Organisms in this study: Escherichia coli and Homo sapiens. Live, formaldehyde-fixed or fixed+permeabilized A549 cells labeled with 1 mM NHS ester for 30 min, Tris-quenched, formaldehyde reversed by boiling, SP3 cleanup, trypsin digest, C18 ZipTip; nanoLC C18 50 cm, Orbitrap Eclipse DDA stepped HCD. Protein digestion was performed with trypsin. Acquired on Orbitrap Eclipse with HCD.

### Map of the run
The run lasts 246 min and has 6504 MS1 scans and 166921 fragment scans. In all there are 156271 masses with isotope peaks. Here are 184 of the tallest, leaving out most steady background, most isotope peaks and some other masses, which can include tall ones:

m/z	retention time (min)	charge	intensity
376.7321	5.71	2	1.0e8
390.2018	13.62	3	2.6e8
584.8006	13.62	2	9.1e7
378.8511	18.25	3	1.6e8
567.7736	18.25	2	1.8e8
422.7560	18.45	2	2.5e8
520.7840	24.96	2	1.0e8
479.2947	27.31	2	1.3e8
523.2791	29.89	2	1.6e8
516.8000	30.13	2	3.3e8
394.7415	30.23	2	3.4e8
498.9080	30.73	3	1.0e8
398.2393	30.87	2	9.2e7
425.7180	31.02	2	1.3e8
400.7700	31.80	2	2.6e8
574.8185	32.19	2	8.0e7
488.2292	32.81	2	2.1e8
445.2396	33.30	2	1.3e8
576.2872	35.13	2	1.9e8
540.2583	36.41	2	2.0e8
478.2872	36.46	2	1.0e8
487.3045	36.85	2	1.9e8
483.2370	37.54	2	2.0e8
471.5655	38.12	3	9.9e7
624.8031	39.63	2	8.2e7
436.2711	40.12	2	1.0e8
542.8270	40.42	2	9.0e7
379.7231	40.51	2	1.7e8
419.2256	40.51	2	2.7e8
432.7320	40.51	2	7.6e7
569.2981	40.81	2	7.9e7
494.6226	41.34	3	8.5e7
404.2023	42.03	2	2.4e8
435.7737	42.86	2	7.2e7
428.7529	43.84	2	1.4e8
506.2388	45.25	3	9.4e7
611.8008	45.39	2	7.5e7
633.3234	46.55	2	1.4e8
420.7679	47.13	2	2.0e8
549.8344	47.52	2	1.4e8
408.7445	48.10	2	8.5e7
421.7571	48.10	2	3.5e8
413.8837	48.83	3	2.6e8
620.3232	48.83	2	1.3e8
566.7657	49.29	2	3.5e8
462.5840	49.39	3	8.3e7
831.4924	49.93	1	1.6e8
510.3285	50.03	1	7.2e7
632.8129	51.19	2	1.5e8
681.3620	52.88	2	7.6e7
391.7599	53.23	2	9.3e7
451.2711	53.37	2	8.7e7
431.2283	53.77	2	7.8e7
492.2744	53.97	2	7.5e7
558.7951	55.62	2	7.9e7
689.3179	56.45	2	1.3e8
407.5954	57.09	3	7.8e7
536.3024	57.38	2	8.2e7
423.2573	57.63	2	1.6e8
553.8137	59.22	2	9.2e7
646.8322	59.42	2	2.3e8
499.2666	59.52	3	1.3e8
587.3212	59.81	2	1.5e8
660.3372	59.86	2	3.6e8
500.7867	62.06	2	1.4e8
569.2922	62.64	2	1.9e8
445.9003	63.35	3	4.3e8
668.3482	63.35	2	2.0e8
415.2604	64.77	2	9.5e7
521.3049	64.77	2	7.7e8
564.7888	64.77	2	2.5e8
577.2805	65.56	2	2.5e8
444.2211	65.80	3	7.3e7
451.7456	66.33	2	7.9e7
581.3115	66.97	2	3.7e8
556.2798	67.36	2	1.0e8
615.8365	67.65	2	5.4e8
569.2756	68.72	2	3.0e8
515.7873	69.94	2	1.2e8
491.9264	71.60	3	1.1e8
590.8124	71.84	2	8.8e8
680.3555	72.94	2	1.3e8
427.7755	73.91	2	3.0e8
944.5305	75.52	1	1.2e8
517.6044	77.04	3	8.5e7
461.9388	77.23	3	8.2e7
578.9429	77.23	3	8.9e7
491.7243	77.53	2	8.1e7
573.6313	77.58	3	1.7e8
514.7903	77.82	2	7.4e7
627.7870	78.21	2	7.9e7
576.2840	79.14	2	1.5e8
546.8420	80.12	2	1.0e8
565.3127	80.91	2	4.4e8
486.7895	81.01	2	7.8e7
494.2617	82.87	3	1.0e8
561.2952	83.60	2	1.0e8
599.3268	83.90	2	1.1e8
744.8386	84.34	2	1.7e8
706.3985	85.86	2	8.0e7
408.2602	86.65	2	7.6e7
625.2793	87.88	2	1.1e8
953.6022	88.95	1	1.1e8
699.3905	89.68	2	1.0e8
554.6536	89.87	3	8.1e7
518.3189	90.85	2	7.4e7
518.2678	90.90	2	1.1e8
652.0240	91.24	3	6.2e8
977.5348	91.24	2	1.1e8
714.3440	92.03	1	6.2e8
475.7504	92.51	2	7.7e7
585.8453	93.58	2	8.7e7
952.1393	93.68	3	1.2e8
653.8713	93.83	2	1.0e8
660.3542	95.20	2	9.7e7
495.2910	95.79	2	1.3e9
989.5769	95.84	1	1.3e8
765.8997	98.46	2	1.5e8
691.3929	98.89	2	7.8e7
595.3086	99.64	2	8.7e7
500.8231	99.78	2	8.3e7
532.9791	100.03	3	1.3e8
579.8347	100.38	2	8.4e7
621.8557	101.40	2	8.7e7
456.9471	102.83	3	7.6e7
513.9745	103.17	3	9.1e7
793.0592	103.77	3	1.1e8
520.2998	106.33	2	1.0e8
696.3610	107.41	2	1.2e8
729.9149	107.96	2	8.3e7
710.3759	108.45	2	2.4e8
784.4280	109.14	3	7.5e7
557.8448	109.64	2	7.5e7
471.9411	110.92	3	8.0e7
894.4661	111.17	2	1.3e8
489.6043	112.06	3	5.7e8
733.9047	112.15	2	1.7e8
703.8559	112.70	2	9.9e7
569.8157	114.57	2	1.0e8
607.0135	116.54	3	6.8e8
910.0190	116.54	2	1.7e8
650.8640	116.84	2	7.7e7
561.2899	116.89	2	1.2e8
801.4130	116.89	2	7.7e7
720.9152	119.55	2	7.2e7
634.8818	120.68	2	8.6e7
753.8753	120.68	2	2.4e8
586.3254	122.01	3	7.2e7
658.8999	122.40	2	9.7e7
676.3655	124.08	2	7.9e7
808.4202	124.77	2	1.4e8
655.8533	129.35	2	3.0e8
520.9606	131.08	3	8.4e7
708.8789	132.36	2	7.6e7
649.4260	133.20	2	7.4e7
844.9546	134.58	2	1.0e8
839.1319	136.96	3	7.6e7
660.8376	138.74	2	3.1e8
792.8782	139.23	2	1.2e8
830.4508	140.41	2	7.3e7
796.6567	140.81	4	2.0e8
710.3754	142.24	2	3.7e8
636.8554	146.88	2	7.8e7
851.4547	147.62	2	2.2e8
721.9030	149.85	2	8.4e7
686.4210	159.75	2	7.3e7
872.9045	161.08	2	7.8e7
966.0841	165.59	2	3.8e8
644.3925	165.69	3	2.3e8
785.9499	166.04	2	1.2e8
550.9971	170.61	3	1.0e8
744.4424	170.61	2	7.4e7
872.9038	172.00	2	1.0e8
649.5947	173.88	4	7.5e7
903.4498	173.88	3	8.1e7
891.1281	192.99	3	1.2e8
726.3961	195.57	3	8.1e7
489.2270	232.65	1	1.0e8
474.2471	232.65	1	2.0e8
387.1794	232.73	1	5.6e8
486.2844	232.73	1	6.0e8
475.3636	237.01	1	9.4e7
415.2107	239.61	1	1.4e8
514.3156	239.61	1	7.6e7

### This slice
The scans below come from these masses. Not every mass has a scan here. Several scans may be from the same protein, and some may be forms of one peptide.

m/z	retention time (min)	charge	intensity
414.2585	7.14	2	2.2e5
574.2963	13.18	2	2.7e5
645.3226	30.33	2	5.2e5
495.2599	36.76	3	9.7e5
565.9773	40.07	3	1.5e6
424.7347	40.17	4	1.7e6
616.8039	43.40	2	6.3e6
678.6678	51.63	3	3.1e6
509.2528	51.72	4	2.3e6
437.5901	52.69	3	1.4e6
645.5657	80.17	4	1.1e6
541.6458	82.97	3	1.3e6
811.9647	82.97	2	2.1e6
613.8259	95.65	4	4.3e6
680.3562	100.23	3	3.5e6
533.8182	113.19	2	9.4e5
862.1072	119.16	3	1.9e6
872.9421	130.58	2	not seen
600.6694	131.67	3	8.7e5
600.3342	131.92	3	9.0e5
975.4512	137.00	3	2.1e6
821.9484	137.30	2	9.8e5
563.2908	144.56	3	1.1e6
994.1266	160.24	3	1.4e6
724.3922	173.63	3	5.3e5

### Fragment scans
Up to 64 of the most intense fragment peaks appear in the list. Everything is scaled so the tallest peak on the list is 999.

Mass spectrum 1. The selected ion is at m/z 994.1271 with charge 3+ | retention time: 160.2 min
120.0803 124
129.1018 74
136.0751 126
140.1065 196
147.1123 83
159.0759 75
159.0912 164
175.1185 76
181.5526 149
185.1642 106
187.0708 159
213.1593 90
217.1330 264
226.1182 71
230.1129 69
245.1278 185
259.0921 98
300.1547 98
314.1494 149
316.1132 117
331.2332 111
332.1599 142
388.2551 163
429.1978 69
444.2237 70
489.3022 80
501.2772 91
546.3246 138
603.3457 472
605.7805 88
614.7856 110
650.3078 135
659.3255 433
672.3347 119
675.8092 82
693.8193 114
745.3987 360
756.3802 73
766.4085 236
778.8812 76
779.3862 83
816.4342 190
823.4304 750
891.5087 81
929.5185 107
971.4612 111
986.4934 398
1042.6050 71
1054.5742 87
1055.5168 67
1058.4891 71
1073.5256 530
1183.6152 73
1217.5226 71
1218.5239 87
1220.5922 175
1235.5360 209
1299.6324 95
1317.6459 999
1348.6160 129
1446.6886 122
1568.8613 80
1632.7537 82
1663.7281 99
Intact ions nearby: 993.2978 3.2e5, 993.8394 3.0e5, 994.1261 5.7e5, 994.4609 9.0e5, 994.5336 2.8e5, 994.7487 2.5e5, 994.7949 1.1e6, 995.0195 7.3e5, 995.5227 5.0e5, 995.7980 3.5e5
Possible peptides:
1. IGWSLDSC[Carbamidomethyl]STQLGEEPFSYGYGGTGK[Propionyl]K, 90%
Source protein: Heterogeneous nuclear ribonucleoprotein U-like protein 1 (HNRNPUL1, Q9BUJ2)
Ion assignments:
147.1123 y1
331.2332 y2
388.2551 y3
489.3022 y4
546.3246 y5
603.3457 y6
766.4085 y7
823.4304 y8
986.4934 y9
1073.5256 y10
1220.5922 y11
1317.6459 y12
659.3255 y12^2
1446.6886 y13
1632.7537 y15
444.2237 b4
672.3347 b6
1235.5360 b11
1348.6160 b12
1663.7281 b15
129.1018 y1-18
1055.5168 y10-18
1299.6324 y12-18
1217.5226 b11-18
159.0759 int. GT
187.0708 int. GE
217.1330 int. PF-28
230.1129 int. TQ
245.1278 int. PF
259.0921 int. EE
300.1547 int. LGE
314.1494 int. PFS-18
316.1132 int. GEE
332.1599 int. PFS
429.1978 int. LGEE
120.0803 immonium F
136.0751 immonium Y
159.0912 immonium W
1218.5239 b11-18 iso1

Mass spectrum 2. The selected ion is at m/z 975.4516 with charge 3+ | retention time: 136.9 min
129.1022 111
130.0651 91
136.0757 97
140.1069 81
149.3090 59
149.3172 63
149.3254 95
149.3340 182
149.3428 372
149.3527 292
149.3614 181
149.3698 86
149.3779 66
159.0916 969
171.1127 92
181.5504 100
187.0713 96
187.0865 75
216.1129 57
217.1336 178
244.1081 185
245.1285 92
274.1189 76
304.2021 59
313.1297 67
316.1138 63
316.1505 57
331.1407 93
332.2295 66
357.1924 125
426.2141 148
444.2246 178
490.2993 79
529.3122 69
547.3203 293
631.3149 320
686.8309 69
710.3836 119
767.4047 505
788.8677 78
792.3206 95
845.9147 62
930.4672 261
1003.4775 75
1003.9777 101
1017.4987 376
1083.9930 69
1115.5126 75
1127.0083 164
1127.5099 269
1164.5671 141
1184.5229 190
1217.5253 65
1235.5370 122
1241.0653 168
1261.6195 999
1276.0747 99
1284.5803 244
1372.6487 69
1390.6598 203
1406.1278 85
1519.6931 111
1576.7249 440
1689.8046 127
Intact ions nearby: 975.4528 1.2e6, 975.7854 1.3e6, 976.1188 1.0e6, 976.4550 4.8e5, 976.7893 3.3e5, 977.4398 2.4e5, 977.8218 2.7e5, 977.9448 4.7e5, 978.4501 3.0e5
Relative to scan 1, this peptide measures about 56.03 Da lighter. Recurring here: that scan's b4 and b11. Moved by the same mass: scan 1's y3 to 332.2295, y5 to 490.2993, y6 to 547.3203, y7 to 710.3836, y8 to 767.4047.
Possible peptides:
1. IGWSLDSC[Carbamidomethyl]STQLGEEPFSYGYGGTGKK, 99%
Source protein: Heterogeneous nuclear ribonucleoprotein U-like protein 1 (HNRNPUL1, Q9BUJ2)
Ion assignments:
332.2295 y3
490.2993 y5
547.3203 y6
710.3836 y7
767.4047 y8
930.4672 y9
1017.4987 y10
1164.5671 y11
1261.6195 y12
631.3149 y12^2
1390.6598 y13
1519.6931 y14
1576.7249 y15
788.8677 y15^2
1689.8046 y16
1003.4775 y19^2
1127.0083 y21^2
1184.5229 y22^2
1241.0653 y23^2
1284.5803 y24^2
1406.1278 y26^2
171.1127 b2
357.1924 b3
444.2246 b4
1235.5370 b11
129.1022 y1-18
529.3122 y6-18
1372.6487 y13-18
686.8309 y13-18^2
1276.0747 y24-17^2
426.2141 b4-18
1217.5253 b11-18
187.0713 int. GE
216.1129 int. GW-28
217.1336 int. PF-28
244.1081 int. GW
245.1285 int. PF
274.1189 int. WS
313.1297 int. GWS-18
316.1138 int. GEE
316.1505 int. SLD
331.1407 int. GWS
136.0757 immonium Y
159.0916 immonium W
1003.9777 y19^2 iso1
1127.5099 y21^2 iso1

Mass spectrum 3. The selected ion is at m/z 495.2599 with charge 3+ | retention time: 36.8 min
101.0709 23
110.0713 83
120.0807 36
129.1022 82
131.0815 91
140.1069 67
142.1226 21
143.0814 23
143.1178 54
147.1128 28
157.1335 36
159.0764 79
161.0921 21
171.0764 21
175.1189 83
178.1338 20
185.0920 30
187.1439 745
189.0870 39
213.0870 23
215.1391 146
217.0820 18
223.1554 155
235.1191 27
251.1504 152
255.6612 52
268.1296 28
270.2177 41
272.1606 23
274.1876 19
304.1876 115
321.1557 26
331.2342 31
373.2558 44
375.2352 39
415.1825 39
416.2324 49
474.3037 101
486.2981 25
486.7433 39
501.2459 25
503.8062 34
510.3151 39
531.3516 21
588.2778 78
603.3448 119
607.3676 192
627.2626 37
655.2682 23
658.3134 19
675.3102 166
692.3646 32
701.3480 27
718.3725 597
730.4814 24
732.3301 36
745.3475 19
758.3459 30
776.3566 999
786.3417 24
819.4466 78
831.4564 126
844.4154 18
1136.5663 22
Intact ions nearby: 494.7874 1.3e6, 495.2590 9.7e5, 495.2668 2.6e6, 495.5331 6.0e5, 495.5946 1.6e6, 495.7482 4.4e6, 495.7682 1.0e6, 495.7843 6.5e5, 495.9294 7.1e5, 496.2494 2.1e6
Possible peptides:
1. HLPSTEPDPHVVR, 99%
Source protein: Heterogeneous nuclear ribonucleoprotein U-like protein 1 (HNRNPUL1, Q9BUJ2)
Ion assignments:
175.1189 y1
274.1876 y2
373.2558 y3
510.3151 y4
255.6612 y4^2
607.3676 y5
304.1876 y5^2
819.4466 y7
1136.5663 y10
251.1504 b2
223.1554 a2
110.0713 immonium H
Apparently also in the isolation window: TITSSYYR (2+), giving b2 215.1391, y3 501.2459, y4 588.2778, y5 675.3102, y6 776.3566

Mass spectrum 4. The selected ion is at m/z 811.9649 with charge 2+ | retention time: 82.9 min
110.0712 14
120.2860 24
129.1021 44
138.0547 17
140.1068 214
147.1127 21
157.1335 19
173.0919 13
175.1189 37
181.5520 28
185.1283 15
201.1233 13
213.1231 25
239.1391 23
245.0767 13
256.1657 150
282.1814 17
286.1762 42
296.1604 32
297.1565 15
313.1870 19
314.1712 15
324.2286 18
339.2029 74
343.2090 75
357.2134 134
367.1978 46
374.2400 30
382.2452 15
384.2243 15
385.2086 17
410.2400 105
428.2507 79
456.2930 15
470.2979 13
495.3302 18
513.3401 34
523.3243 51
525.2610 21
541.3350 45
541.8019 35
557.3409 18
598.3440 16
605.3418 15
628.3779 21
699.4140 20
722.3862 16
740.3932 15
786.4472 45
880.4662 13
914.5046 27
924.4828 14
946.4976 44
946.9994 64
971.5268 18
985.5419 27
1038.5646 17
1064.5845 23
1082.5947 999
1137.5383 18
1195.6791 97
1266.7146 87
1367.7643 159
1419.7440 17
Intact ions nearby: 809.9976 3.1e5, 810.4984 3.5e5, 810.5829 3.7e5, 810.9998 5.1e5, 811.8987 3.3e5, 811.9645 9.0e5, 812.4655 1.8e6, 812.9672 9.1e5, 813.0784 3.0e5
Possible peptides:
1. AK[Propionyl]TALPAQSAATLPAR, 90%
Source protein: Spectrin beta chain, non-erythrocytic 1 (SPTBN1, Q01082)
Ion assignments:
175.1189 y1
343.2090 y3
456.2930 y4
557.3409 y5
628.3779 y6
699.4140 y7
786.4472 y8
914.5046 y9
985.5419 y10
1082.5947 y11
541.8019 y11^2
1195.6791 y12
598.3440 y12^2
1266.7146 y13
1367.7643 y14
256.1657 b2
357.2134 b3
428.2507 b4
541.3350 b5
1064.5845 y11-18
239.1391 b2-17
339.2029 b3-18
410.2400 b4-18
523.3243 b5-18
513.3401 a5
157.1335 int. AL-28
173.0919 int. TA
185.1283 int. AL
282.1814 int. ALP
286.1762 int. K[Propionyl]T
297.1565 int. PAQ
470.2979 int. K[Propionyl]TAL

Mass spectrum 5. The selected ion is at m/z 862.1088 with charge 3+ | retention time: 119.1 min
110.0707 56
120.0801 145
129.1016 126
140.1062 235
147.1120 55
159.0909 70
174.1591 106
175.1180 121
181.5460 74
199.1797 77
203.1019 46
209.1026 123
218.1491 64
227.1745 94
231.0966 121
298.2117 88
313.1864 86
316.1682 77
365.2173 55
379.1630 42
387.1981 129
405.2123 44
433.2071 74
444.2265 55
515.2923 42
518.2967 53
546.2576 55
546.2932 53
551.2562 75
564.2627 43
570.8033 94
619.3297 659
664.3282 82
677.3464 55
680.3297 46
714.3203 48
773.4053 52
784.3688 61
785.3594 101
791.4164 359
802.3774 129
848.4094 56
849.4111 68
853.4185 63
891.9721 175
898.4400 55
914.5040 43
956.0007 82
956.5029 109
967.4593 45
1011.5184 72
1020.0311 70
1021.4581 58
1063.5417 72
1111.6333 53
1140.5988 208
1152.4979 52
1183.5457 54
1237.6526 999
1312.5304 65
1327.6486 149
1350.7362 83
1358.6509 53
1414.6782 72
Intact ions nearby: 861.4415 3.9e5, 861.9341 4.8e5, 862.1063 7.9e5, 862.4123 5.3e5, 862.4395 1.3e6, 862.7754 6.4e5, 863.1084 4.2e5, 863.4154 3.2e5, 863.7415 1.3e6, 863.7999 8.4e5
Possible peptides:
1. TEMK[Propionyl]QGAPTSFLPPEASQLKPDR, 90%
Source protein: Heterogeneous nuclear ribonucleoprotein U-like protein 1 (HNRNPUL1, Q9BUJ2)
Ion assignments:
175.1180 y1
387.1981 y3
515.2923 y4
914.5040 y8
1140.5988 y10
570.8033 y10^2
1237.6526 y11
619.3297 y11^2
1350.7362 y12
891.9721 y16^2
956.0007 y18^2
1020.0311 y19^2
231.0966 b2
546.2576 b4
802.3774 b7
1011.5184 y19-17^2
784.3688 b7-18
203.1019 a2
313.1864 int. K[Propionyl]Q
316.1682 int. MK[Propionyl]
433.2071 int. PTSF
444.2265 int. MK[Propionyl]Q
546.2932 int. PTSFL
120.0801 immonium F
956.5029 y18^2 iso1

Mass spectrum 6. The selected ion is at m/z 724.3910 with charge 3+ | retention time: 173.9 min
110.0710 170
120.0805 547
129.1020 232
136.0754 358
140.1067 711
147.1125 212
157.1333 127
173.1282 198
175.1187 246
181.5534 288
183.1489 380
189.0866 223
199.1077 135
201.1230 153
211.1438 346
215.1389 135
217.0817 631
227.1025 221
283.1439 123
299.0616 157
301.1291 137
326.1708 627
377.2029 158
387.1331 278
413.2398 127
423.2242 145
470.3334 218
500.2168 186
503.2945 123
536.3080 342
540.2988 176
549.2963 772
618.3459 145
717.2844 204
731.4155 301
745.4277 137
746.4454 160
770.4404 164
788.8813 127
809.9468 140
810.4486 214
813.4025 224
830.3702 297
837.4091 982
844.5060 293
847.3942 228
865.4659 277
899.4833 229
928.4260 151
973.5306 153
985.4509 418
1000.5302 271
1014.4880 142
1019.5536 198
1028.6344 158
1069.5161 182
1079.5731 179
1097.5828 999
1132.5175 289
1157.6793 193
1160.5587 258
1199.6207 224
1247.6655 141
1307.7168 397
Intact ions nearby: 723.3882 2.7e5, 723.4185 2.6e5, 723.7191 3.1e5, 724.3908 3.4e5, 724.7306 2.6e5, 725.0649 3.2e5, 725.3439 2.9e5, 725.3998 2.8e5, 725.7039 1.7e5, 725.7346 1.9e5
Possible peptides:
1. HYASEEIK[Propionyl]EK[Propionyl]LLQLTEK, 75%
Source protein: Spectrin beta chain, non-erythrocytic 1 (SPTBN1, Q01082), if the peptide is right
Ion assignments:
147.1125 y1
377.2029 y3
618.3459 y5
844.5060 y7
1028.6344 y8
1157.6793 y9
301.1291 b2
717.2844 b6
830.3702 b7
1014.4880 b8
129.1020 y1-18
110.0710 immonium H
136.0754 immonium Y

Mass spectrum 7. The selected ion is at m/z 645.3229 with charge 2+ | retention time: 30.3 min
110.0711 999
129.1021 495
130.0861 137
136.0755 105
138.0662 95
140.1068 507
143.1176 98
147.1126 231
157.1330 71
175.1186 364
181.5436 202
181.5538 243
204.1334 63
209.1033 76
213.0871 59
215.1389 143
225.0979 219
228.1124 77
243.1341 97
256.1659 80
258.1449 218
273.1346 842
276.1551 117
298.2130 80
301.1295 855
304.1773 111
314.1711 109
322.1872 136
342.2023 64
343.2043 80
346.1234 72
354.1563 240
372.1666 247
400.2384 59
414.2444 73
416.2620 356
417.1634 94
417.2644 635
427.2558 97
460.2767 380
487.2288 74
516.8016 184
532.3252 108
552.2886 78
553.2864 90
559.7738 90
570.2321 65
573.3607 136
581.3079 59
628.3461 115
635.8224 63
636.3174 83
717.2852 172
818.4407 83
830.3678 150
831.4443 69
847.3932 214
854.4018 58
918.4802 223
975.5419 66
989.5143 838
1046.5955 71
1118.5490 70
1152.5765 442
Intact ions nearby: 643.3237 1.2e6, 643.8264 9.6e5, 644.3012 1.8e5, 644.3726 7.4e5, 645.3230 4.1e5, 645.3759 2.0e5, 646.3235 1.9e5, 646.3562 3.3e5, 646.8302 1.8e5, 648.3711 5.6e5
Possible peptides:
1. HYASEEIK[Propionyl]EK, 90%
Source protein: Spectrin beta chain, non-erythrocytic 1 (SPTBN1, Q01082)
Ion assignments:
147.1126 y1
276.1551 y2
460.2767 y3
573.3607 y4
831.4443 y6
918.4802 y7
989.5143 y8
1152.5765 y9
301.1295 b2
372.1666 b3
717.2852 b6
830.3678 b7
129.1021 y1-18
130.0861 y1-17
258.1449 y2-18
354.1563 b3-18
570.2321 b5-18
273.1346 a2
636.3174 precursor-18^2
215.1389 int. EI-28
243.1341 int. EI
298.2130 int. IK[Propionyl]
314.1711 int. K[Propionyl]E
346.1234 int. SEE
417.1634 int. ASEE
427.2558 int. EIK[Propionyl]
110.0711 immonium H
136.0755 immonium Y

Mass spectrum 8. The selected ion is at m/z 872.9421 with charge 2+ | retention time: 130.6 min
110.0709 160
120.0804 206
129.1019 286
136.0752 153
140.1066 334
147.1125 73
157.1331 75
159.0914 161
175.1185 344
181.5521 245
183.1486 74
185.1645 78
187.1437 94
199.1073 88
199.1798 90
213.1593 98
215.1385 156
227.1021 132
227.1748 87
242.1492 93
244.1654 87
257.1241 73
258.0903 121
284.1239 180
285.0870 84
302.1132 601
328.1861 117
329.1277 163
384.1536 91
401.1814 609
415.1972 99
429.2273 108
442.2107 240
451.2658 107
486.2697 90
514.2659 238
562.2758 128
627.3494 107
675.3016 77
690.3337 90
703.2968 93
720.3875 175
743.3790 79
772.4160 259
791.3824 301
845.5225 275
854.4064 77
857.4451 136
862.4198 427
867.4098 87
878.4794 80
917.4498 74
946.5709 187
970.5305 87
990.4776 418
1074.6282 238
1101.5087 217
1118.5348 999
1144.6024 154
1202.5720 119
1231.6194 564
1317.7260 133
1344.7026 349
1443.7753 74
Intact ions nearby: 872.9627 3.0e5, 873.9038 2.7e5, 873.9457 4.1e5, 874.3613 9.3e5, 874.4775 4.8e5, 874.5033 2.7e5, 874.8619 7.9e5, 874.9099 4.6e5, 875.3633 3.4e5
Possible peptides:
1. WDVLIQQATQC[Carbamidomethyl]LNR, 99%
Source protein: Heterogeneous nuclear ribonucleoprotein U-like protein 1 (HNRNPUL1, Q9BUJ2)
Ion assignments:
175.1185 y1
562.2758 y4
690.3337 y5
791.3824 y6
862.4198 y7
990.4776 y8
1118.5348 y9
1231.6194 y10
1344.7026 y11
1443.7753 y12
302.1132 b2
401.1814 b3
514.2659 b4
627.3494 b5
1101.5087 y9-17
486.2697 a4
185.1645 int. VL-28
199.1798 int. LI-28
213.1593 int. VL
227.1748 int. LI
242.1492 int. IQ
257.1241 int. QQ
328.1861 int. DVL
159.0914 immonium W

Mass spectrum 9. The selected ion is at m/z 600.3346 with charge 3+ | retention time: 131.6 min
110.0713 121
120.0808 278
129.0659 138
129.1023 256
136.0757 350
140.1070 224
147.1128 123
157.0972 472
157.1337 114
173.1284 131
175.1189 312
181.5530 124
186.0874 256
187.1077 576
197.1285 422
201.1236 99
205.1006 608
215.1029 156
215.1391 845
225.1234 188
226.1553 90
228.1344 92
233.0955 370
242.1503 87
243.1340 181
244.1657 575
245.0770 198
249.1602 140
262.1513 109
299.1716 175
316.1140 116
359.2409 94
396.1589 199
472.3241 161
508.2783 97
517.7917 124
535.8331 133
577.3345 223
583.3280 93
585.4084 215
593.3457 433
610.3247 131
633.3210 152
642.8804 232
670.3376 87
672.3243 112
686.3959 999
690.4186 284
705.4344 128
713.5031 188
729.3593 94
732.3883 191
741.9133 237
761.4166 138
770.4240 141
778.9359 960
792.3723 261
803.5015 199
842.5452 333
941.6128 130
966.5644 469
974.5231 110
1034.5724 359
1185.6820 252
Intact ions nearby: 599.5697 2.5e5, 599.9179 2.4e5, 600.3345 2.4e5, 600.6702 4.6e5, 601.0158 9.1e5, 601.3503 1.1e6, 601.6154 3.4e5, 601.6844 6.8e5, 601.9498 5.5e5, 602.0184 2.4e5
Possible peptides:
1. EIGQSVDEVEKLIK[Propionyl]R, 90%
Source protein: Spectrin beta chain, non-erythrocytic 1 (SPTBN1, Q01082)
Ion assignments:
175.1189 y1
359.2409 y2
472.3241 y3
585.4084 y4
713.5031 y5
842.5452 y6
941.6128 y7
535.8331 y8^2
1185.6820 y9
593.3457 y9^2
642.8804 y10^2
686.3959 y11^2
778.9359 y13^2
243.1340 b2
741.9133 y12-17^2
770.4240 y13-17^2
225.1234 b2-18
215.1391 a2
299.1716 int. IGQ

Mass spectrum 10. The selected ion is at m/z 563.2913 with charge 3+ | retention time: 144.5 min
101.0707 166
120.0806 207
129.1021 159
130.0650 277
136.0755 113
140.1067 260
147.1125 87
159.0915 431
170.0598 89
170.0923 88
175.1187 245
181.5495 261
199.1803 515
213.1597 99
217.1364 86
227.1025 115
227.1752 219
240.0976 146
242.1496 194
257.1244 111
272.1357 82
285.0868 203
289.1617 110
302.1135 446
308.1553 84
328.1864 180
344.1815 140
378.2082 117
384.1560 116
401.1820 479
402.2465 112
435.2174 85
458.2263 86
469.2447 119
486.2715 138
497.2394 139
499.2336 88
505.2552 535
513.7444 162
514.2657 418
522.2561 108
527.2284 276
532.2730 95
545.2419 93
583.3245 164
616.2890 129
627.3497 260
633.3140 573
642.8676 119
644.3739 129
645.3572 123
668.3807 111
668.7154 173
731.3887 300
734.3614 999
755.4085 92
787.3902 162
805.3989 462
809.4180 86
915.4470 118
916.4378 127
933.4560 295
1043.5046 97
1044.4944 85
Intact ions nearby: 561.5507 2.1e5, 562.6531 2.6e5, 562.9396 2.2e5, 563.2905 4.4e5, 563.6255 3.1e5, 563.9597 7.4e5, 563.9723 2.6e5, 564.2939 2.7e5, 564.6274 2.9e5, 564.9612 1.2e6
Relative to scan 8, the neutral mass is about 57.02 Da lighter. The peaks in common include that scan's b2, b3, b4, b5 and y1. Shifted by that mass: scan 8's y4 to 505.2552, y5 to 633.3140, y6 to 734.3614, y7 to 805.3989, y8 to 933.4560.
Possible peptides:
1. WDVLIQQATQCLNR, 99%
Source protein: Heterogeneous nuclear ribonucleoprotein U-like protein 1 (HNRNPUL1, Q9BUJ2)
Ion assignments:
175.1187 y1
289.1617 y2
402.2465 y3
505.2552 y4
633.3140 y5
734.3614 y6
805.3989 y7
933.4560 y8
302.1135 b2
401.1820 b3
514.2657 b4
627.3497 b5
755.4085 b6
272.1357 y2-17
616.2890 y5-17
787.3902 y7-18
915.4470 y8-18
916.4378 y8-17
458.2263 y8-18^2
1043.5046 y9-18
1044.4944 y9-17
522.2561 y9-18^2
486.2715 a4
199.1803 int. LI-28
213.1597 int. VL
227.1752 int. LI
242.1496 int. IQ
257.1244 int. QQ
328.1864 int. DVL
101.0707 immonium Q
159.0915 immonium W

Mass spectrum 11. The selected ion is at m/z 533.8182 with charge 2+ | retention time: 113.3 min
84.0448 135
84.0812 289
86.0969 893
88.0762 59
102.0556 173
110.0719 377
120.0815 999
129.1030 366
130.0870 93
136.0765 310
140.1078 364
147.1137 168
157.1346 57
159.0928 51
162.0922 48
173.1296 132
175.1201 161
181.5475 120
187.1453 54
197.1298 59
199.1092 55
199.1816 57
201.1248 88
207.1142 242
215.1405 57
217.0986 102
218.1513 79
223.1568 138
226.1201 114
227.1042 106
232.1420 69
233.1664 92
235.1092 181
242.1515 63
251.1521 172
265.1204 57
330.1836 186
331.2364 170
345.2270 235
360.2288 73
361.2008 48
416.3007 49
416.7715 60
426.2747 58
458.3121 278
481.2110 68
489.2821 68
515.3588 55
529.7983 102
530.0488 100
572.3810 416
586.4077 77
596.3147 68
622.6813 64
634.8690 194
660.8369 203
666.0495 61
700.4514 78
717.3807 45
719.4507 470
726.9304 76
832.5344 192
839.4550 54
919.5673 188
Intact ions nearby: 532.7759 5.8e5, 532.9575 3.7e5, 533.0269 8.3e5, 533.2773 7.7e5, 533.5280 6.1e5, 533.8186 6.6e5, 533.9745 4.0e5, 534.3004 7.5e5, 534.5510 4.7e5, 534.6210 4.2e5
Possible peptides:
1. FSLFGK[Propionyl]K[Propionyl]K, 90%
Source protein: Spectrin beta chain, non-erythrocytic 1 (SPTBN1, Q01082)
Ion assignments:
147.1137 y1
331.2364 y2
515.3588 y3
572.3810 y4
719.4507 y5
360.2288 y5^2
832.5344 y6
416.7715 y6^2
919.5673 y7
235.1092 b2
129.1030 y1-18
130.0870 y1-17
217.0986 b2-18
330.1836 b3-18
207.1142 a2
173.1296 int. SL-28
201.1248 int. SL
242.1515 int. GK[Propionyl]
426.2747 int. GK[Propionyl]K[Propionyl]
84.0812 immonium K-17
86.0969 immonium L/I
120.0815 immonium F

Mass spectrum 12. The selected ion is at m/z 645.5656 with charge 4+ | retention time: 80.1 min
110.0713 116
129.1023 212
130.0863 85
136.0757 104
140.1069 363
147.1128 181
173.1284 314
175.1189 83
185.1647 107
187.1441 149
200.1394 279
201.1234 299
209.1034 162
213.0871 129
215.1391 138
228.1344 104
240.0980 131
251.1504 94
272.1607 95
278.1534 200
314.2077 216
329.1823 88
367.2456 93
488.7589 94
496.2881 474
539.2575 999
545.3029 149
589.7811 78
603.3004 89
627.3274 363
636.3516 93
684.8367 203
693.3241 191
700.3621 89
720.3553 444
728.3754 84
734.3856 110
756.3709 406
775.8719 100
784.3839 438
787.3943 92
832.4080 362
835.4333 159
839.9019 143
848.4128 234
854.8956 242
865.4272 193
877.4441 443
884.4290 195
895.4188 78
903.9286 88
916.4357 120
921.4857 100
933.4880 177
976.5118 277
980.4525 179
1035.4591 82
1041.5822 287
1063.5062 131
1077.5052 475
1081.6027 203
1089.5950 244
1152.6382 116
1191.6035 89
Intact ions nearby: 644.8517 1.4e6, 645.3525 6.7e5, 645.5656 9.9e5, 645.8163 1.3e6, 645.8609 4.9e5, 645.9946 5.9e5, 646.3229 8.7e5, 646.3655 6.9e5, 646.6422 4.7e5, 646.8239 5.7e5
Possible peptides:
1. RPLEMEQQQAYRPEMK[Propionyl]TEMK, 65%
Source protein: Heterogeneous nuclear ribonucleoprotein U-like protein 1 (HNRNPUL1, Q9BUJ2), if the peptide is right
Ion assignments:
147.1128 y1
278.1534 y2
603.3004 y9^2
684.8367 y10^2
720.3553 y11^2
784.3839 y12^2
848.4128 y13^2
367.2456 b3
496.2881 b4
627.3274 b5
756.3709 b6
884.4290 b7
129.1023 y1-18
130.0863 y1-17
775.8719 y12-17^2
839.9019 y13-17^2
903.9286 y14-17^2
175.1189 b3-18^2
728.3754 a6
136.0757 immonium Y

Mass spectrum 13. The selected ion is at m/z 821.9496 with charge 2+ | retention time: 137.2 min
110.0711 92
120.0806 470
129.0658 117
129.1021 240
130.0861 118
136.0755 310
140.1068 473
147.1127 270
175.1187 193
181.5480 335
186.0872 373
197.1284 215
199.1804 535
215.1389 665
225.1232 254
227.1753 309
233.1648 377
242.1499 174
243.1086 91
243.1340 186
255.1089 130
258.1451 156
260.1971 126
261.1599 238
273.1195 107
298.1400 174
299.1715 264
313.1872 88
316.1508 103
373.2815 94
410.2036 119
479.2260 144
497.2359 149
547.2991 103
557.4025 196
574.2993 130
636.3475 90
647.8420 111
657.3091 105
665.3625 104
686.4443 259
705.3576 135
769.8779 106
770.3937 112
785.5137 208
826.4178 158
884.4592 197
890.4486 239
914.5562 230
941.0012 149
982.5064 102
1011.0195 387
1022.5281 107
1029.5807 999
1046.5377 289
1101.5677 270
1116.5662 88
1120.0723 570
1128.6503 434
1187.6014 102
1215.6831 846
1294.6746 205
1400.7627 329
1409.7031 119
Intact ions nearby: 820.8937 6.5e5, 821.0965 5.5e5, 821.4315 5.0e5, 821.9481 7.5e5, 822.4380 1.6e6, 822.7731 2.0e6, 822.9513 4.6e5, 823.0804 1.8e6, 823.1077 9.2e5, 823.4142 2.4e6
Compared with scan 9, the neutral mass is about 156.10 Da lighter. Shared peaks include that scan's b2. Shifted by that mass: scan 9's y5 to 557.4025 (y4 here), y6 to 686.4443 (y5 here), y7 to 785.5137 (y6 here), y9 to 1029.5807 (y8 here).
Possible peptides:
1. EIGQSVDEVEK[Propionyl]LIK, 90%
Source protein: Spectrin beta chain, non-erythrocytic 1 (SPTBN1, Q01082)
Ion assignments:
147.1127 y1
260.1971 y2
373.2815 y3
557.4025 y4
686.4443 y5
785.5137 y6
914.5562 y7
1029.5807 y8
1128.6503 y9
1215.6831 y10
1400.7627 y12
243.1340 b2
129.1021 y1-18
130.0861 y1-17
225.1232 b2-18
410.2036 b4-18
497.2359 b5-18
215.1389 a2
255.1089 int. GQS-18
273.1195 int. GQS
299.1715 int. IGQ

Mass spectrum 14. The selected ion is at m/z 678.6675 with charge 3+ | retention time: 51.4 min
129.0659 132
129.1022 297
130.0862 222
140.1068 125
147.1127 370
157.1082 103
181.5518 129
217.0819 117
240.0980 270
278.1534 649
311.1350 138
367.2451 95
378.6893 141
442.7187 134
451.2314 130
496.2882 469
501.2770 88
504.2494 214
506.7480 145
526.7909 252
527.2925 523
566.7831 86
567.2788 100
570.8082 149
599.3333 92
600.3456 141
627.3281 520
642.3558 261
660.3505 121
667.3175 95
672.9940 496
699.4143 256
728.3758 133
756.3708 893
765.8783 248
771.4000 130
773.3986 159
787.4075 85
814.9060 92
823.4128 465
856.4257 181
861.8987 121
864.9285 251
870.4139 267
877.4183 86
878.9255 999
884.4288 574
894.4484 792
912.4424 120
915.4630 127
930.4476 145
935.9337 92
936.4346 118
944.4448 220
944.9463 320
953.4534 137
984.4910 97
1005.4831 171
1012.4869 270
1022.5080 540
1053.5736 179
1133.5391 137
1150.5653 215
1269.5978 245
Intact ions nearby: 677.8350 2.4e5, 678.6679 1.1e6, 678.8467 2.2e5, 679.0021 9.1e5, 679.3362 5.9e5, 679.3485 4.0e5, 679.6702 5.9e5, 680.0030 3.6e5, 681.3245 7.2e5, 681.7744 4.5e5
Possible peptides:
1. RPLEMEQQQAYRPEMK, 99%
Source protein: Heterogeneous nuclear ribonucleoprotein U-like protein 1 (HNRNPUL1, Q9BUJ2)
Ion assignments:
147.1127 y1
278.1534 y2
504.2494 y4
660.3505 y5
823.4128 y6
894.4484 y7
1022.5080 y8
1150.5653 y9
367.2451 b3
496.2882 b4
627.3281 b5
756.3708 b6
378.6893 b6^2
884.4288 b7
442.7187 b7^2
1012.4869 b8
506.7480 b8^2
765.8783 b12^2
878.9255 b14^2
944.4448 b15^2
129.1022 y1-18
130.0862 y1-17
877.4183 y7-17
1005.4831 y8-17
1133.5391 y9-17
566.7831 y9-18^2
567.2788 y9-17^2
930.4476 y15-18^2
870.4139 b14-17^2
935.9337 b15-17^2
599.3333 a5
728.3758 a6
984.4910 a8
672.9940 precursor-17^3
936.4346 b15-17^2 iso1
944.9463 b15^2 iso1

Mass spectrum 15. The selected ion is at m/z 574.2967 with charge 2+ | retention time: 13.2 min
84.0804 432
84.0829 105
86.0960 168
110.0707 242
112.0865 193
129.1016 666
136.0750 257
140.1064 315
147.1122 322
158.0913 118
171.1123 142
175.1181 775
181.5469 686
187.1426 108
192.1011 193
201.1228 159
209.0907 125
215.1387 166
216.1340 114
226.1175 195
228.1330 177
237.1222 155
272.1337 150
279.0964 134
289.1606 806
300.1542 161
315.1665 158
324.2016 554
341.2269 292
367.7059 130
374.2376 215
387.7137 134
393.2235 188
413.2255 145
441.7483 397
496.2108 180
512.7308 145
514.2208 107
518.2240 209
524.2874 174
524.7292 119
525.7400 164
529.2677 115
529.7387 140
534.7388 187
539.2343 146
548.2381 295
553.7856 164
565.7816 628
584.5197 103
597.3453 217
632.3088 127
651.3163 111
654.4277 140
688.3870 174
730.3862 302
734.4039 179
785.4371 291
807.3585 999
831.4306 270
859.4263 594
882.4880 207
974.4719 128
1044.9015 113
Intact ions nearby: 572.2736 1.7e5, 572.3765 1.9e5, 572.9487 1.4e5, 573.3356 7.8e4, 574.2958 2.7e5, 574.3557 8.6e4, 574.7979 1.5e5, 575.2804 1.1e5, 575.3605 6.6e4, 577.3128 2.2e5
Possible peptides:
1. K[Propionyl]RPYEENR, 75%
Source protein: Heterogeneous nuclear ribonucleoprotein U-like protein 1 (HNRNPUL1, Q9BUJ2), if the peptide is right
Ion assignments:
175.1181 y1
289.1606 y2
807.3585 y6
341.2269 b2
730.3862 b5
859.4263 b6
158.0913 y1-17
272.1337 y2-17
324.2016 b2-17
831.4306 a6
565.7816 precursor-17^2
112.0865 immonium R-17
136.0750 immonium Y

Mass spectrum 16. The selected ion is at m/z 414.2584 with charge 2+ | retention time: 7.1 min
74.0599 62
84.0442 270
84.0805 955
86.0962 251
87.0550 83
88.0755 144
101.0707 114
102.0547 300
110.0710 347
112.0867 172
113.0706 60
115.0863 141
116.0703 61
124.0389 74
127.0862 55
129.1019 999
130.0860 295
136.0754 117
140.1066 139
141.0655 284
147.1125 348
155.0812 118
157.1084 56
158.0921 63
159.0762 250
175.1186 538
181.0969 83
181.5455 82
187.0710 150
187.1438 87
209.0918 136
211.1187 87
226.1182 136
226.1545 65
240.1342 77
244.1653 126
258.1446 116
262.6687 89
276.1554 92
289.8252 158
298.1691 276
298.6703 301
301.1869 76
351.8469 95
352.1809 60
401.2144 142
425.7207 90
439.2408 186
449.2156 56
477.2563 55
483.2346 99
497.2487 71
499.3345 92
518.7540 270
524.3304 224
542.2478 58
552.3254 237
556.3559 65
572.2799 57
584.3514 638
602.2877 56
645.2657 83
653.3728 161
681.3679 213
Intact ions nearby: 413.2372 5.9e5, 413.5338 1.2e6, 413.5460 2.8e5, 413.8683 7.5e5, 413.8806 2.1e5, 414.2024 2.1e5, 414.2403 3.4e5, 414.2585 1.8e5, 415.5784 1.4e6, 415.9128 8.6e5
Possible peptides:
1. IRGTVGPK, 90%
Source protein: Heterogeneous nuclear ribonucleoprotein U-like protein 1 (HNRNPUL1, Q9BUJ2)
Ion assignments:
147.1125 y1
244.1653 y2
301.1869 y3
584.3514 b6
129.1019 y1-18
130.0860 y1-17
226.1545 y2-18
556.3559 a6
74.0599 immonium T
84.0805 immonium K-17
86.0962 immonium L/I
112.0867 immonium R-17

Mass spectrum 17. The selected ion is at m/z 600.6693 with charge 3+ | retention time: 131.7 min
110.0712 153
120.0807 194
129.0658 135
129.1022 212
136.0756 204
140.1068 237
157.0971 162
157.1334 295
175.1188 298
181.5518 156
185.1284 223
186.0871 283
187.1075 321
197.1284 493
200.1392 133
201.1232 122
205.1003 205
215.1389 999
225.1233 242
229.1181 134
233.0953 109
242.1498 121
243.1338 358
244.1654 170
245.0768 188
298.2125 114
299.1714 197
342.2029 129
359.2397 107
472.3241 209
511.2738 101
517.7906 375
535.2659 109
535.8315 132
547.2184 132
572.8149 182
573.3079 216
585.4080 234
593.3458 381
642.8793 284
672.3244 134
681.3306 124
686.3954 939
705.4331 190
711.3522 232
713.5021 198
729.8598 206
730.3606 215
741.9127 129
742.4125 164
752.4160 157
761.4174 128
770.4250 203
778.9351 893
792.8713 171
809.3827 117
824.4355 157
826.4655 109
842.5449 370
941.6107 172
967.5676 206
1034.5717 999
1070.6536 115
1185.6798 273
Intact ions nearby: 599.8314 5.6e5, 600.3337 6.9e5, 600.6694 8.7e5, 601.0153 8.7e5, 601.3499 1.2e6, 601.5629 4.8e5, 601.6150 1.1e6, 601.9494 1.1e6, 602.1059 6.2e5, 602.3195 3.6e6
Possible peptides:
1. EIGQSVDEVEKLIK[Propionyl]R as its M+1 isotope, 90%
Source protein: Spectrin beta chain, non-erythrocytic 1 (SPTBN1, Q01082)
Ion assignments:
175.1188 y1
359.2397 y2
472.3241 y3
585.4080 y4
713.5021 y5
842.5449 y6
941.6107 y7
1070.6536 y8
535.8315 y8^2
1185.6798 y9
593.3458 y9^2
642.8793 y10^2
686.3954 y11^2
778.9351 y13^2
243.1338 b2
741.9127 y12-17^2
770.4250 y13-17^2
826.4655 y14-18^2
225.1233 b2-18
215.1389 a2
186.0871 int. GQ
187.1075 int. SV
201.1232 int. EV-28
229.1181 int. EV
245.0768 int. DE
298.2125 int. IK[Propionyl]
299.1714 int. IGQ
742.4125 y12-17^2 iso1

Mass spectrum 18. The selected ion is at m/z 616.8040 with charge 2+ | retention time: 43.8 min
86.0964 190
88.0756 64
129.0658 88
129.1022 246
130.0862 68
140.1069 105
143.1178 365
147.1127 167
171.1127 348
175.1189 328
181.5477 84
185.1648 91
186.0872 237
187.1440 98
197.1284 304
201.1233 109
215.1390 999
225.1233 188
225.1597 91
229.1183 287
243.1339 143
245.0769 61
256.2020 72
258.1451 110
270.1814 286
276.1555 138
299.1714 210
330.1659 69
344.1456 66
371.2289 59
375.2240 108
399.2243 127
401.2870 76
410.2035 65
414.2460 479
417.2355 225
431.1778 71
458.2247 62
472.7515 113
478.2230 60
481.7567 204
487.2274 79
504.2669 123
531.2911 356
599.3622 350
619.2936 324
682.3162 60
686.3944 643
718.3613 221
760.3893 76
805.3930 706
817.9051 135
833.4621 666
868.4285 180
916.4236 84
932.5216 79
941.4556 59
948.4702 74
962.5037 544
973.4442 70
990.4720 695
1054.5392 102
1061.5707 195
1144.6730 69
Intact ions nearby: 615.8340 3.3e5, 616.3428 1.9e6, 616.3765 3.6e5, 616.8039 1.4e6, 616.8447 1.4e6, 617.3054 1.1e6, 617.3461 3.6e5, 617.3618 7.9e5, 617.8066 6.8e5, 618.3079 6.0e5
Relative to scan 13, this peptide measures about 410.29 Da lighter. The peaks in common include that scan's b2 and y1. Shifted by that mass: scan 13's y5 to 276.1555 (y2 here), y6 to 375.2240 (y3 here), y7 to 504.2669 (y4 here), y8 to 619.2936 (y5 here), y9 to 718.3613 (y6 here).
Possible peptides:
1. EIGQSVDEVEK, 99%
Source protein: Spectrin beta chain, non-erythrocytic 1 (SPTBN1, Q01082)
Ion assignments:
147.1127 y1
276.1555 y2
375.2240 y3
504.2669 y4
619.2936 y5
718.3613 y6
805.3930 y7
990.4720 y9
243.1339 b2
129.1022 y1-18
130.0862 y1-17
258.1451 y2-18
916.4236 y8-17
458.2247 y8-18^2
973.4442 y9-17
487.2274 y9-17^2
225.1233 b2-18
410.2035 b4-18
215.1390 a2
299.1714 int. IGQ
344.1456 int. VDE
431.1778 int. SVDE
86.0964 immonium L/I
Apparently also in the isolation window: GIVEFSGKPAAR (2+), giving b2 171.1127, y1 175.1189, b3 270.1814, b4 399.2243, y4 414.2460, y6 599.3622, y7 686.3944, y8 833.4621, y9 962.5037, y10 1061.5707

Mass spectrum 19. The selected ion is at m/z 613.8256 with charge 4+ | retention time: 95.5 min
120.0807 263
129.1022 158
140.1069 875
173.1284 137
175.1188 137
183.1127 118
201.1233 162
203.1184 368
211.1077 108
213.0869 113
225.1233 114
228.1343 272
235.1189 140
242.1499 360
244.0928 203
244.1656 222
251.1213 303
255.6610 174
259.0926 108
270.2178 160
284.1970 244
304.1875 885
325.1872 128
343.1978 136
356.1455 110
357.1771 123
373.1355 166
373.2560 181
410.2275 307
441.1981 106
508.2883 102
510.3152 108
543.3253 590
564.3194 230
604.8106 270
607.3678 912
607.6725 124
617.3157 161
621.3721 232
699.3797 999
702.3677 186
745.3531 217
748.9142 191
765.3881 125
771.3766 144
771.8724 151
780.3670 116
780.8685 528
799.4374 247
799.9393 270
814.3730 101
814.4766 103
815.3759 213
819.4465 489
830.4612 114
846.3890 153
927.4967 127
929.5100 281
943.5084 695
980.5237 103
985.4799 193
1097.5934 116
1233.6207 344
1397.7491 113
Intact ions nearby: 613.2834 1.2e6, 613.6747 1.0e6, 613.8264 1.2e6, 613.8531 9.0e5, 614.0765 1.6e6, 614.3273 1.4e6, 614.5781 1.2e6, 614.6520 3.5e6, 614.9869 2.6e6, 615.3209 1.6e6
Against scan 3, the neutral mass is about 968.52 Da heavier. Recurring here: scan 3's y1, y3, y4, y4^2, y5, y5^2 and y7.
Possible peptides:
1. INEEISVK[Propionyl]HLPSTEPDPHVVR, 70%
Source protein: Heterogeneous nuclear ribonucleoprotein U-like protein 1 (HNRNPUL1, Q9BUJ2), if the peptide is right
Ion assignments:
175.1188 y1
373.2560 y3
510.3152 y4
255.6610 y4^2
607.3678 y5
304.1875 y5^2
819.4465 y7
410.2275 y7^2
1233.6207 y11
617.3157 y11^2
927.4967 y16^2
699.3797 y18^3
228.1343 b2
357.1771 b3
211.1077 b2-17
373.1355 int. NEE
508.2883 int. SVK[Propionyl]H

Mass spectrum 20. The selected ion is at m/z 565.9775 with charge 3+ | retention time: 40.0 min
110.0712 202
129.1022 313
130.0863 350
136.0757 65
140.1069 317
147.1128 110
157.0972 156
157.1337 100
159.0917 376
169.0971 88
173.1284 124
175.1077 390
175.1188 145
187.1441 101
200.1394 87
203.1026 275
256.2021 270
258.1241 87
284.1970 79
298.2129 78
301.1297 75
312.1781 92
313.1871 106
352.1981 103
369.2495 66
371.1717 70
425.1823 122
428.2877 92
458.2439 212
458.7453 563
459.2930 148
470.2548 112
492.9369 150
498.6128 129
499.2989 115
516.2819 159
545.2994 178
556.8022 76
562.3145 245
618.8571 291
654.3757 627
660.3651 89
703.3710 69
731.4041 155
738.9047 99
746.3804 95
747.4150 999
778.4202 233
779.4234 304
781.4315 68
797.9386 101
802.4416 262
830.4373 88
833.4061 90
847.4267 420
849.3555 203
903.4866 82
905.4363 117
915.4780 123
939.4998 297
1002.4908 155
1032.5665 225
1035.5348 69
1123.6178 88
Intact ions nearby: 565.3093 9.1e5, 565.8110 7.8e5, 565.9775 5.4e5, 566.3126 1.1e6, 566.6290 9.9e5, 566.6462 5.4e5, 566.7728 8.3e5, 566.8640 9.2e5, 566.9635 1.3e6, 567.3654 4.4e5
Possible peptides:
1. TTWAIK[Propionyl]HAASNPSKK, 90%
Source protein: Heterogeneous nuclear ribonucleoprotein U-like protein 1 (HNRNPUL1, Q9BUJ2)
Ion assignments:
147.1128 y1
459.2930 y4
660.3651 y6
731.4041 y7
802.4416 y8
939.4998 y9
470.2548 y9^2
1123.6178 y10
562.3145 y10^2
618.8571 y11^2
654.3757 y12^2
747.4150 y13^2
498.6128 y13^3
797.9386 y14^2
203.1026 b2
129.1022 y1-18
130.0863 y1-17
738.9047 y13-17^2
371.1717 b3-18
175.1077 a2
258.1241 int. WA
298.2129 int. IK[Propionyl]
313.1871 int. PSK
369.2495 int. AIK[Propionyl]
110.0712 immonium H
159.0917 immonium W

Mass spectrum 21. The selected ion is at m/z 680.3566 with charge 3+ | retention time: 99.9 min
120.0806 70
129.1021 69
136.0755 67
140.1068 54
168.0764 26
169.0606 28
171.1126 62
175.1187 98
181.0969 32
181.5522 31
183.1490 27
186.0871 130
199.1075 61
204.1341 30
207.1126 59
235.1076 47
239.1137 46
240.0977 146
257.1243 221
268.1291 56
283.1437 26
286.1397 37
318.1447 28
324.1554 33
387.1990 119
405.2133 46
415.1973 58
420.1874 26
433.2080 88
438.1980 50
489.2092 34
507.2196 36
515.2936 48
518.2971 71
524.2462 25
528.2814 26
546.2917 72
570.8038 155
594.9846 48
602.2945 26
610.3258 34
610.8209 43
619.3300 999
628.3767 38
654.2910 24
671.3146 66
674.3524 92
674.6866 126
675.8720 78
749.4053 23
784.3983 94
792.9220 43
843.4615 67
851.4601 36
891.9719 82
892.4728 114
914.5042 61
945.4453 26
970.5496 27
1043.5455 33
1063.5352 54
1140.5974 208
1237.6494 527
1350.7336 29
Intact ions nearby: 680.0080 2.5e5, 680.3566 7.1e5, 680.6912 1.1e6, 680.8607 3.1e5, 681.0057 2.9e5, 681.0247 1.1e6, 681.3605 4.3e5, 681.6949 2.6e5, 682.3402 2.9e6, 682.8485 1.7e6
Against scan 5, this peptide measures about 545.26 Da lighter. Shared peaks include scan 5's y4, y8, y10, y10^2, y11, y11^2, y12 and y16^2. Moved by the same mass: scan 5's b7 to 257.1243 (b3 here).
Possible peptides:
1. QGAPTSFLPPEASQLKPDR, 99%
Source protein: Heterogeneous nuclear ribonucleoprotein U-like protein 1 (HNRNPUL1, Q9BUJ2)
Ion assignments:
175.1187 y1
387.1990 y3
515.2936 y4
628.3767 y5
843.4615 y7
914.5042 y8
1043.5455 y9
1140.5974 y10
570.8038 y10^2
1237.6494 y11
619.3300 y11^2
1350.7336 y12
675.8720 y12^2
749.4053 y13^2
792.9220 y14^2
891.9719 y16^2
594.9846 y16^3
186.0871 b2
257.1243 b3
610.3258 y11-18^2
610.8209 y11-17^2
168.0764 b2-18
169.0606 b2-17
239.1137 b3-18
240.0977 b3-17
438.1980 b5-17
524.2462 b6-18
671.3146 b7-18
784.3983 b8-18
674.3524 precursor-18^3
674.6866 precursor-17^3
171.1126 int. PT-28
181.0969 int. PT-18
199.1075 int. PT
207.1126 int. SF-28
235.1076 int. SF
268.1291 int. PTS-18
286.1397 int. PTS
324.1554 int. PPE
433.2080 int. PTSF
546.2917 int. PTSFL
120.0806 immonium F
892.4728 y16^2 iso1

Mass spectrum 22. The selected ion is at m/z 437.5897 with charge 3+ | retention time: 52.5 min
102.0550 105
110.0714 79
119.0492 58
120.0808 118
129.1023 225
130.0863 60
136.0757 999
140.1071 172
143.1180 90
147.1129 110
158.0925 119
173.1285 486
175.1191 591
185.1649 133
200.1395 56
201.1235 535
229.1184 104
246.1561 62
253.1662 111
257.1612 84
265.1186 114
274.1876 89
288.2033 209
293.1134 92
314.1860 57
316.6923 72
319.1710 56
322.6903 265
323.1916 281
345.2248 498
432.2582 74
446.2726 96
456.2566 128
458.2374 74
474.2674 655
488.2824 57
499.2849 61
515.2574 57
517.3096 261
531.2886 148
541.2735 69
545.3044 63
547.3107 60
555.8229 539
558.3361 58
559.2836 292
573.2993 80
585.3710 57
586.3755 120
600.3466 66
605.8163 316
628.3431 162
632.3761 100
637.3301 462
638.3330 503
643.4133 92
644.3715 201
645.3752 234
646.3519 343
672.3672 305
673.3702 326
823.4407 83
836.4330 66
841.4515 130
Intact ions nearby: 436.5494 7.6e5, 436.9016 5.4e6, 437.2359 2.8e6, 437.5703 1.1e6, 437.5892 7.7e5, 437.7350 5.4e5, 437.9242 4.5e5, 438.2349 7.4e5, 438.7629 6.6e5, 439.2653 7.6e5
Possible peptides:
1. SLLRPGQAAELR, 99%
Source protein: Dedicator of cytokinesis protein 10 (DOCK10, Q96BY6)
Ion assignments:
175.1191 y1
288.2033 y2
488.2824 y4
841.4515 y8
499.2849 y9^2
555.8229 y10^2
201.1235 b2
158.0925 y1-17
823.4407 y8-18
547.3107 y10-17^2
173.1285 a2
102.0550 immonium E

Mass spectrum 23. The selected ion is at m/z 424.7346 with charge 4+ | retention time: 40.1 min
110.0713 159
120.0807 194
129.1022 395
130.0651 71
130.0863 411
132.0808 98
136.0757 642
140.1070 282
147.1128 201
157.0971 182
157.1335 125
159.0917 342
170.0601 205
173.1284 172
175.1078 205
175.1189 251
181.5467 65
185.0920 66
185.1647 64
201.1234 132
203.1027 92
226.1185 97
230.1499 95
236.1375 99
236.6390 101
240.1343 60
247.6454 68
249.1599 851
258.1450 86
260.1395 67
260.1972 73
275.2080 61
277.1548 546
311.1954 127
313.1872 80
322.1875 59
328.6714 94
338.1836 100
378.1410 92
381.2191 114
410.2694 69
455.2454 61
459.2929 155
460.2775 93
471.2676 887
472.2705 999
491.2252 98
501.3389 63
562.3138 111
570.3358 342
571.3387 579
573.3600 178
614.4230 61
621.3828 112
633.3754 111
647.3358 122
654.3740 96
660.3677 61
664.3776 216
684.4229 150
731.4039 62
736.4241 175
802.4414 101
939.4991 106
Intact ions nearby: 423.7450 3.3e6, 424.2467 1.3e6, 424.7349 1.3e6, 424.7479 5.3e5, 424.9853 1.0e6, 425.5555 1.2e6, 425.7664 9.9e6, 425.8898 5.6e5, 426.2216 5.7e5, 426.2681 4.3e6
Same neutral mass as scan 20, in a different charge state and at about the same time. The peaks in common include that scan's y1, y4, y6, y7, y8, y9, y10^2 and y12^2.
Possible peptides:
1. TTWAIK[Propionyl]HAASNPSKK, 90%
Source protein: Heterogeneous nuclear ribonucleoprotein U-like protein 1 (HNRNPUL1, Q9BUJ2)
Ion assignments:
147.1128 y1
275.2080 y2
459.2929 y4
230.1499 y4^2
660.3677 y6
731.4039 y7
802.4414 y8
939.4991 y9
562.3138 y10^2
654.3740 y12^2
203.1027 b2
129.1022 y1-18
130.0863 y1-17
185.0920 b2-18
175.1078 a2
110.0713 immonium H
159.0917 immonium W

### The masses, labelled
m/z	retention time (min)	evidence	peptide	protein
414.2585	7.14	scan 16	IRGTVGPK	HNRNPUL1
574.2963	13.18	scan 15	K[Propionyl]RPYEENR (uncertain)	HNRNPUL1, if the peptide is right
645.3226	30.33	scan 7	HYASEEIK[Propionyl]EK	SPTBN1
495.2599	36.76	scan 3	HLPSTEPDPHVVR	HNRNPUL1
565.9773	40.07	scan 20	TTWAIK[Propionyl]HAASNPSKK	HNRNPUL1
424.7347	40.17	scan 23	TTWAIK[Propionyl]HAASNPSKK	HNRNPUL1
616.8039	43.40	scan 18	EIGQSVDEVEK	SPTBN1
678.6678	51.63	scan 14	RPLEMEQQQAYRPEMK	HNRNPUL1
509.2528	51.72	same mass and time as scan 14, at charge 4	RPLEMEQQQAYRPEMK	HNRNPUL1
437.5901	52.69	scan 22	SLLRPGQAAELR	DOCK10
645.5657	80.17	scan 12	RPLEMEQQQAYRPEMK[Propionyl]TEMK (uncertain)	HNRNPUL1, if the peptide is right
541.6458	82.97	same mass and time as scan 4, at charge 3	AK[Propionyl]TALPAQSAATLPAR	SPTBN1
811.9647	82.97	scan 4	AK[Propionyl]TALPAQSAATLPAR	SPTBN1
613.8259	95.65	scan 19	INEEISVK[Propionyl]HLPSTEPDPHVVR (uncertain)	HNRNPUL1, if the peptide is right
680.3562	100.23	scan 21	QGAPTSFLPPEASQLKPDR	HNRNPUL1
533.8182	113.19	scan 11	FSLFGK[Propionyl]K[Propionyl]K	SPTBN1
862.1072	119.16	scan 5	TEMK[Propionyl]QGAPTSFLPPEASQLKPDR	HNRNPUL1
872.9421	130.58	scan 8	WDVLIQQATQC[Carbamidomethyl]LNR	HNRNPUL1
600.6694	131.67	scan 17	EIGQSVDEVEKLIK[Propionyl]R as its M+1 isotope	SPTBN1
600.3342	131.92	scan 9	EIGQSVDEVEKLIK[Propionyl]R	SPTBN1
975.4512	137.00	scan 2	IGWSLDSC[Carbamidomethyl]STQLGEEPFSYGYGGTGKK	HNRNPUL1
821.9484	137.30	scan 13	EIGQSVDEVEK[Propionyl]LIK	SPTBN1
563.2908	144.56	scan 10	WDVLIQQATQCLNR	HNRNPUL1
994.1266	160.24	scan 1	IGWSLDSC[Carbamidomethyl]STQLGEEPFSYGYGGTGK[Propionyl]K	HNRNPUL1
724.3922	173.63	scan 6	HYASEEIK[Propionyl]EK[Propionyl]LLQLTEK (uncertain)	SPTBN1, if the peptide is right

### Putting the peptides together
- Scans 1, 2, 3, 5, 8, 10, 14, 16, 20, 21 and 23: 8 peptides of Heterogeneous nuclear ribonucleoprotein U-like protein 1 (HNRNPUL1, Q9BUJ2). These scans cover residues 127-165, 271-310, 409-416, 435-449 and 477-490 of its 856 residues. Scans 12, 15 and 19 may belong here too.
- Scans 4, 7, 9, 11, 13, 17 and 18: 6 peptides of Spectrin beta chain, non-erythrocytic 1 (SPTBN1, Q01082). These scans cover residues 1982-1991, 2044-2058, 2176-2191 and 2357-2364 of its 2364 residues. Scan 6 may belong here too.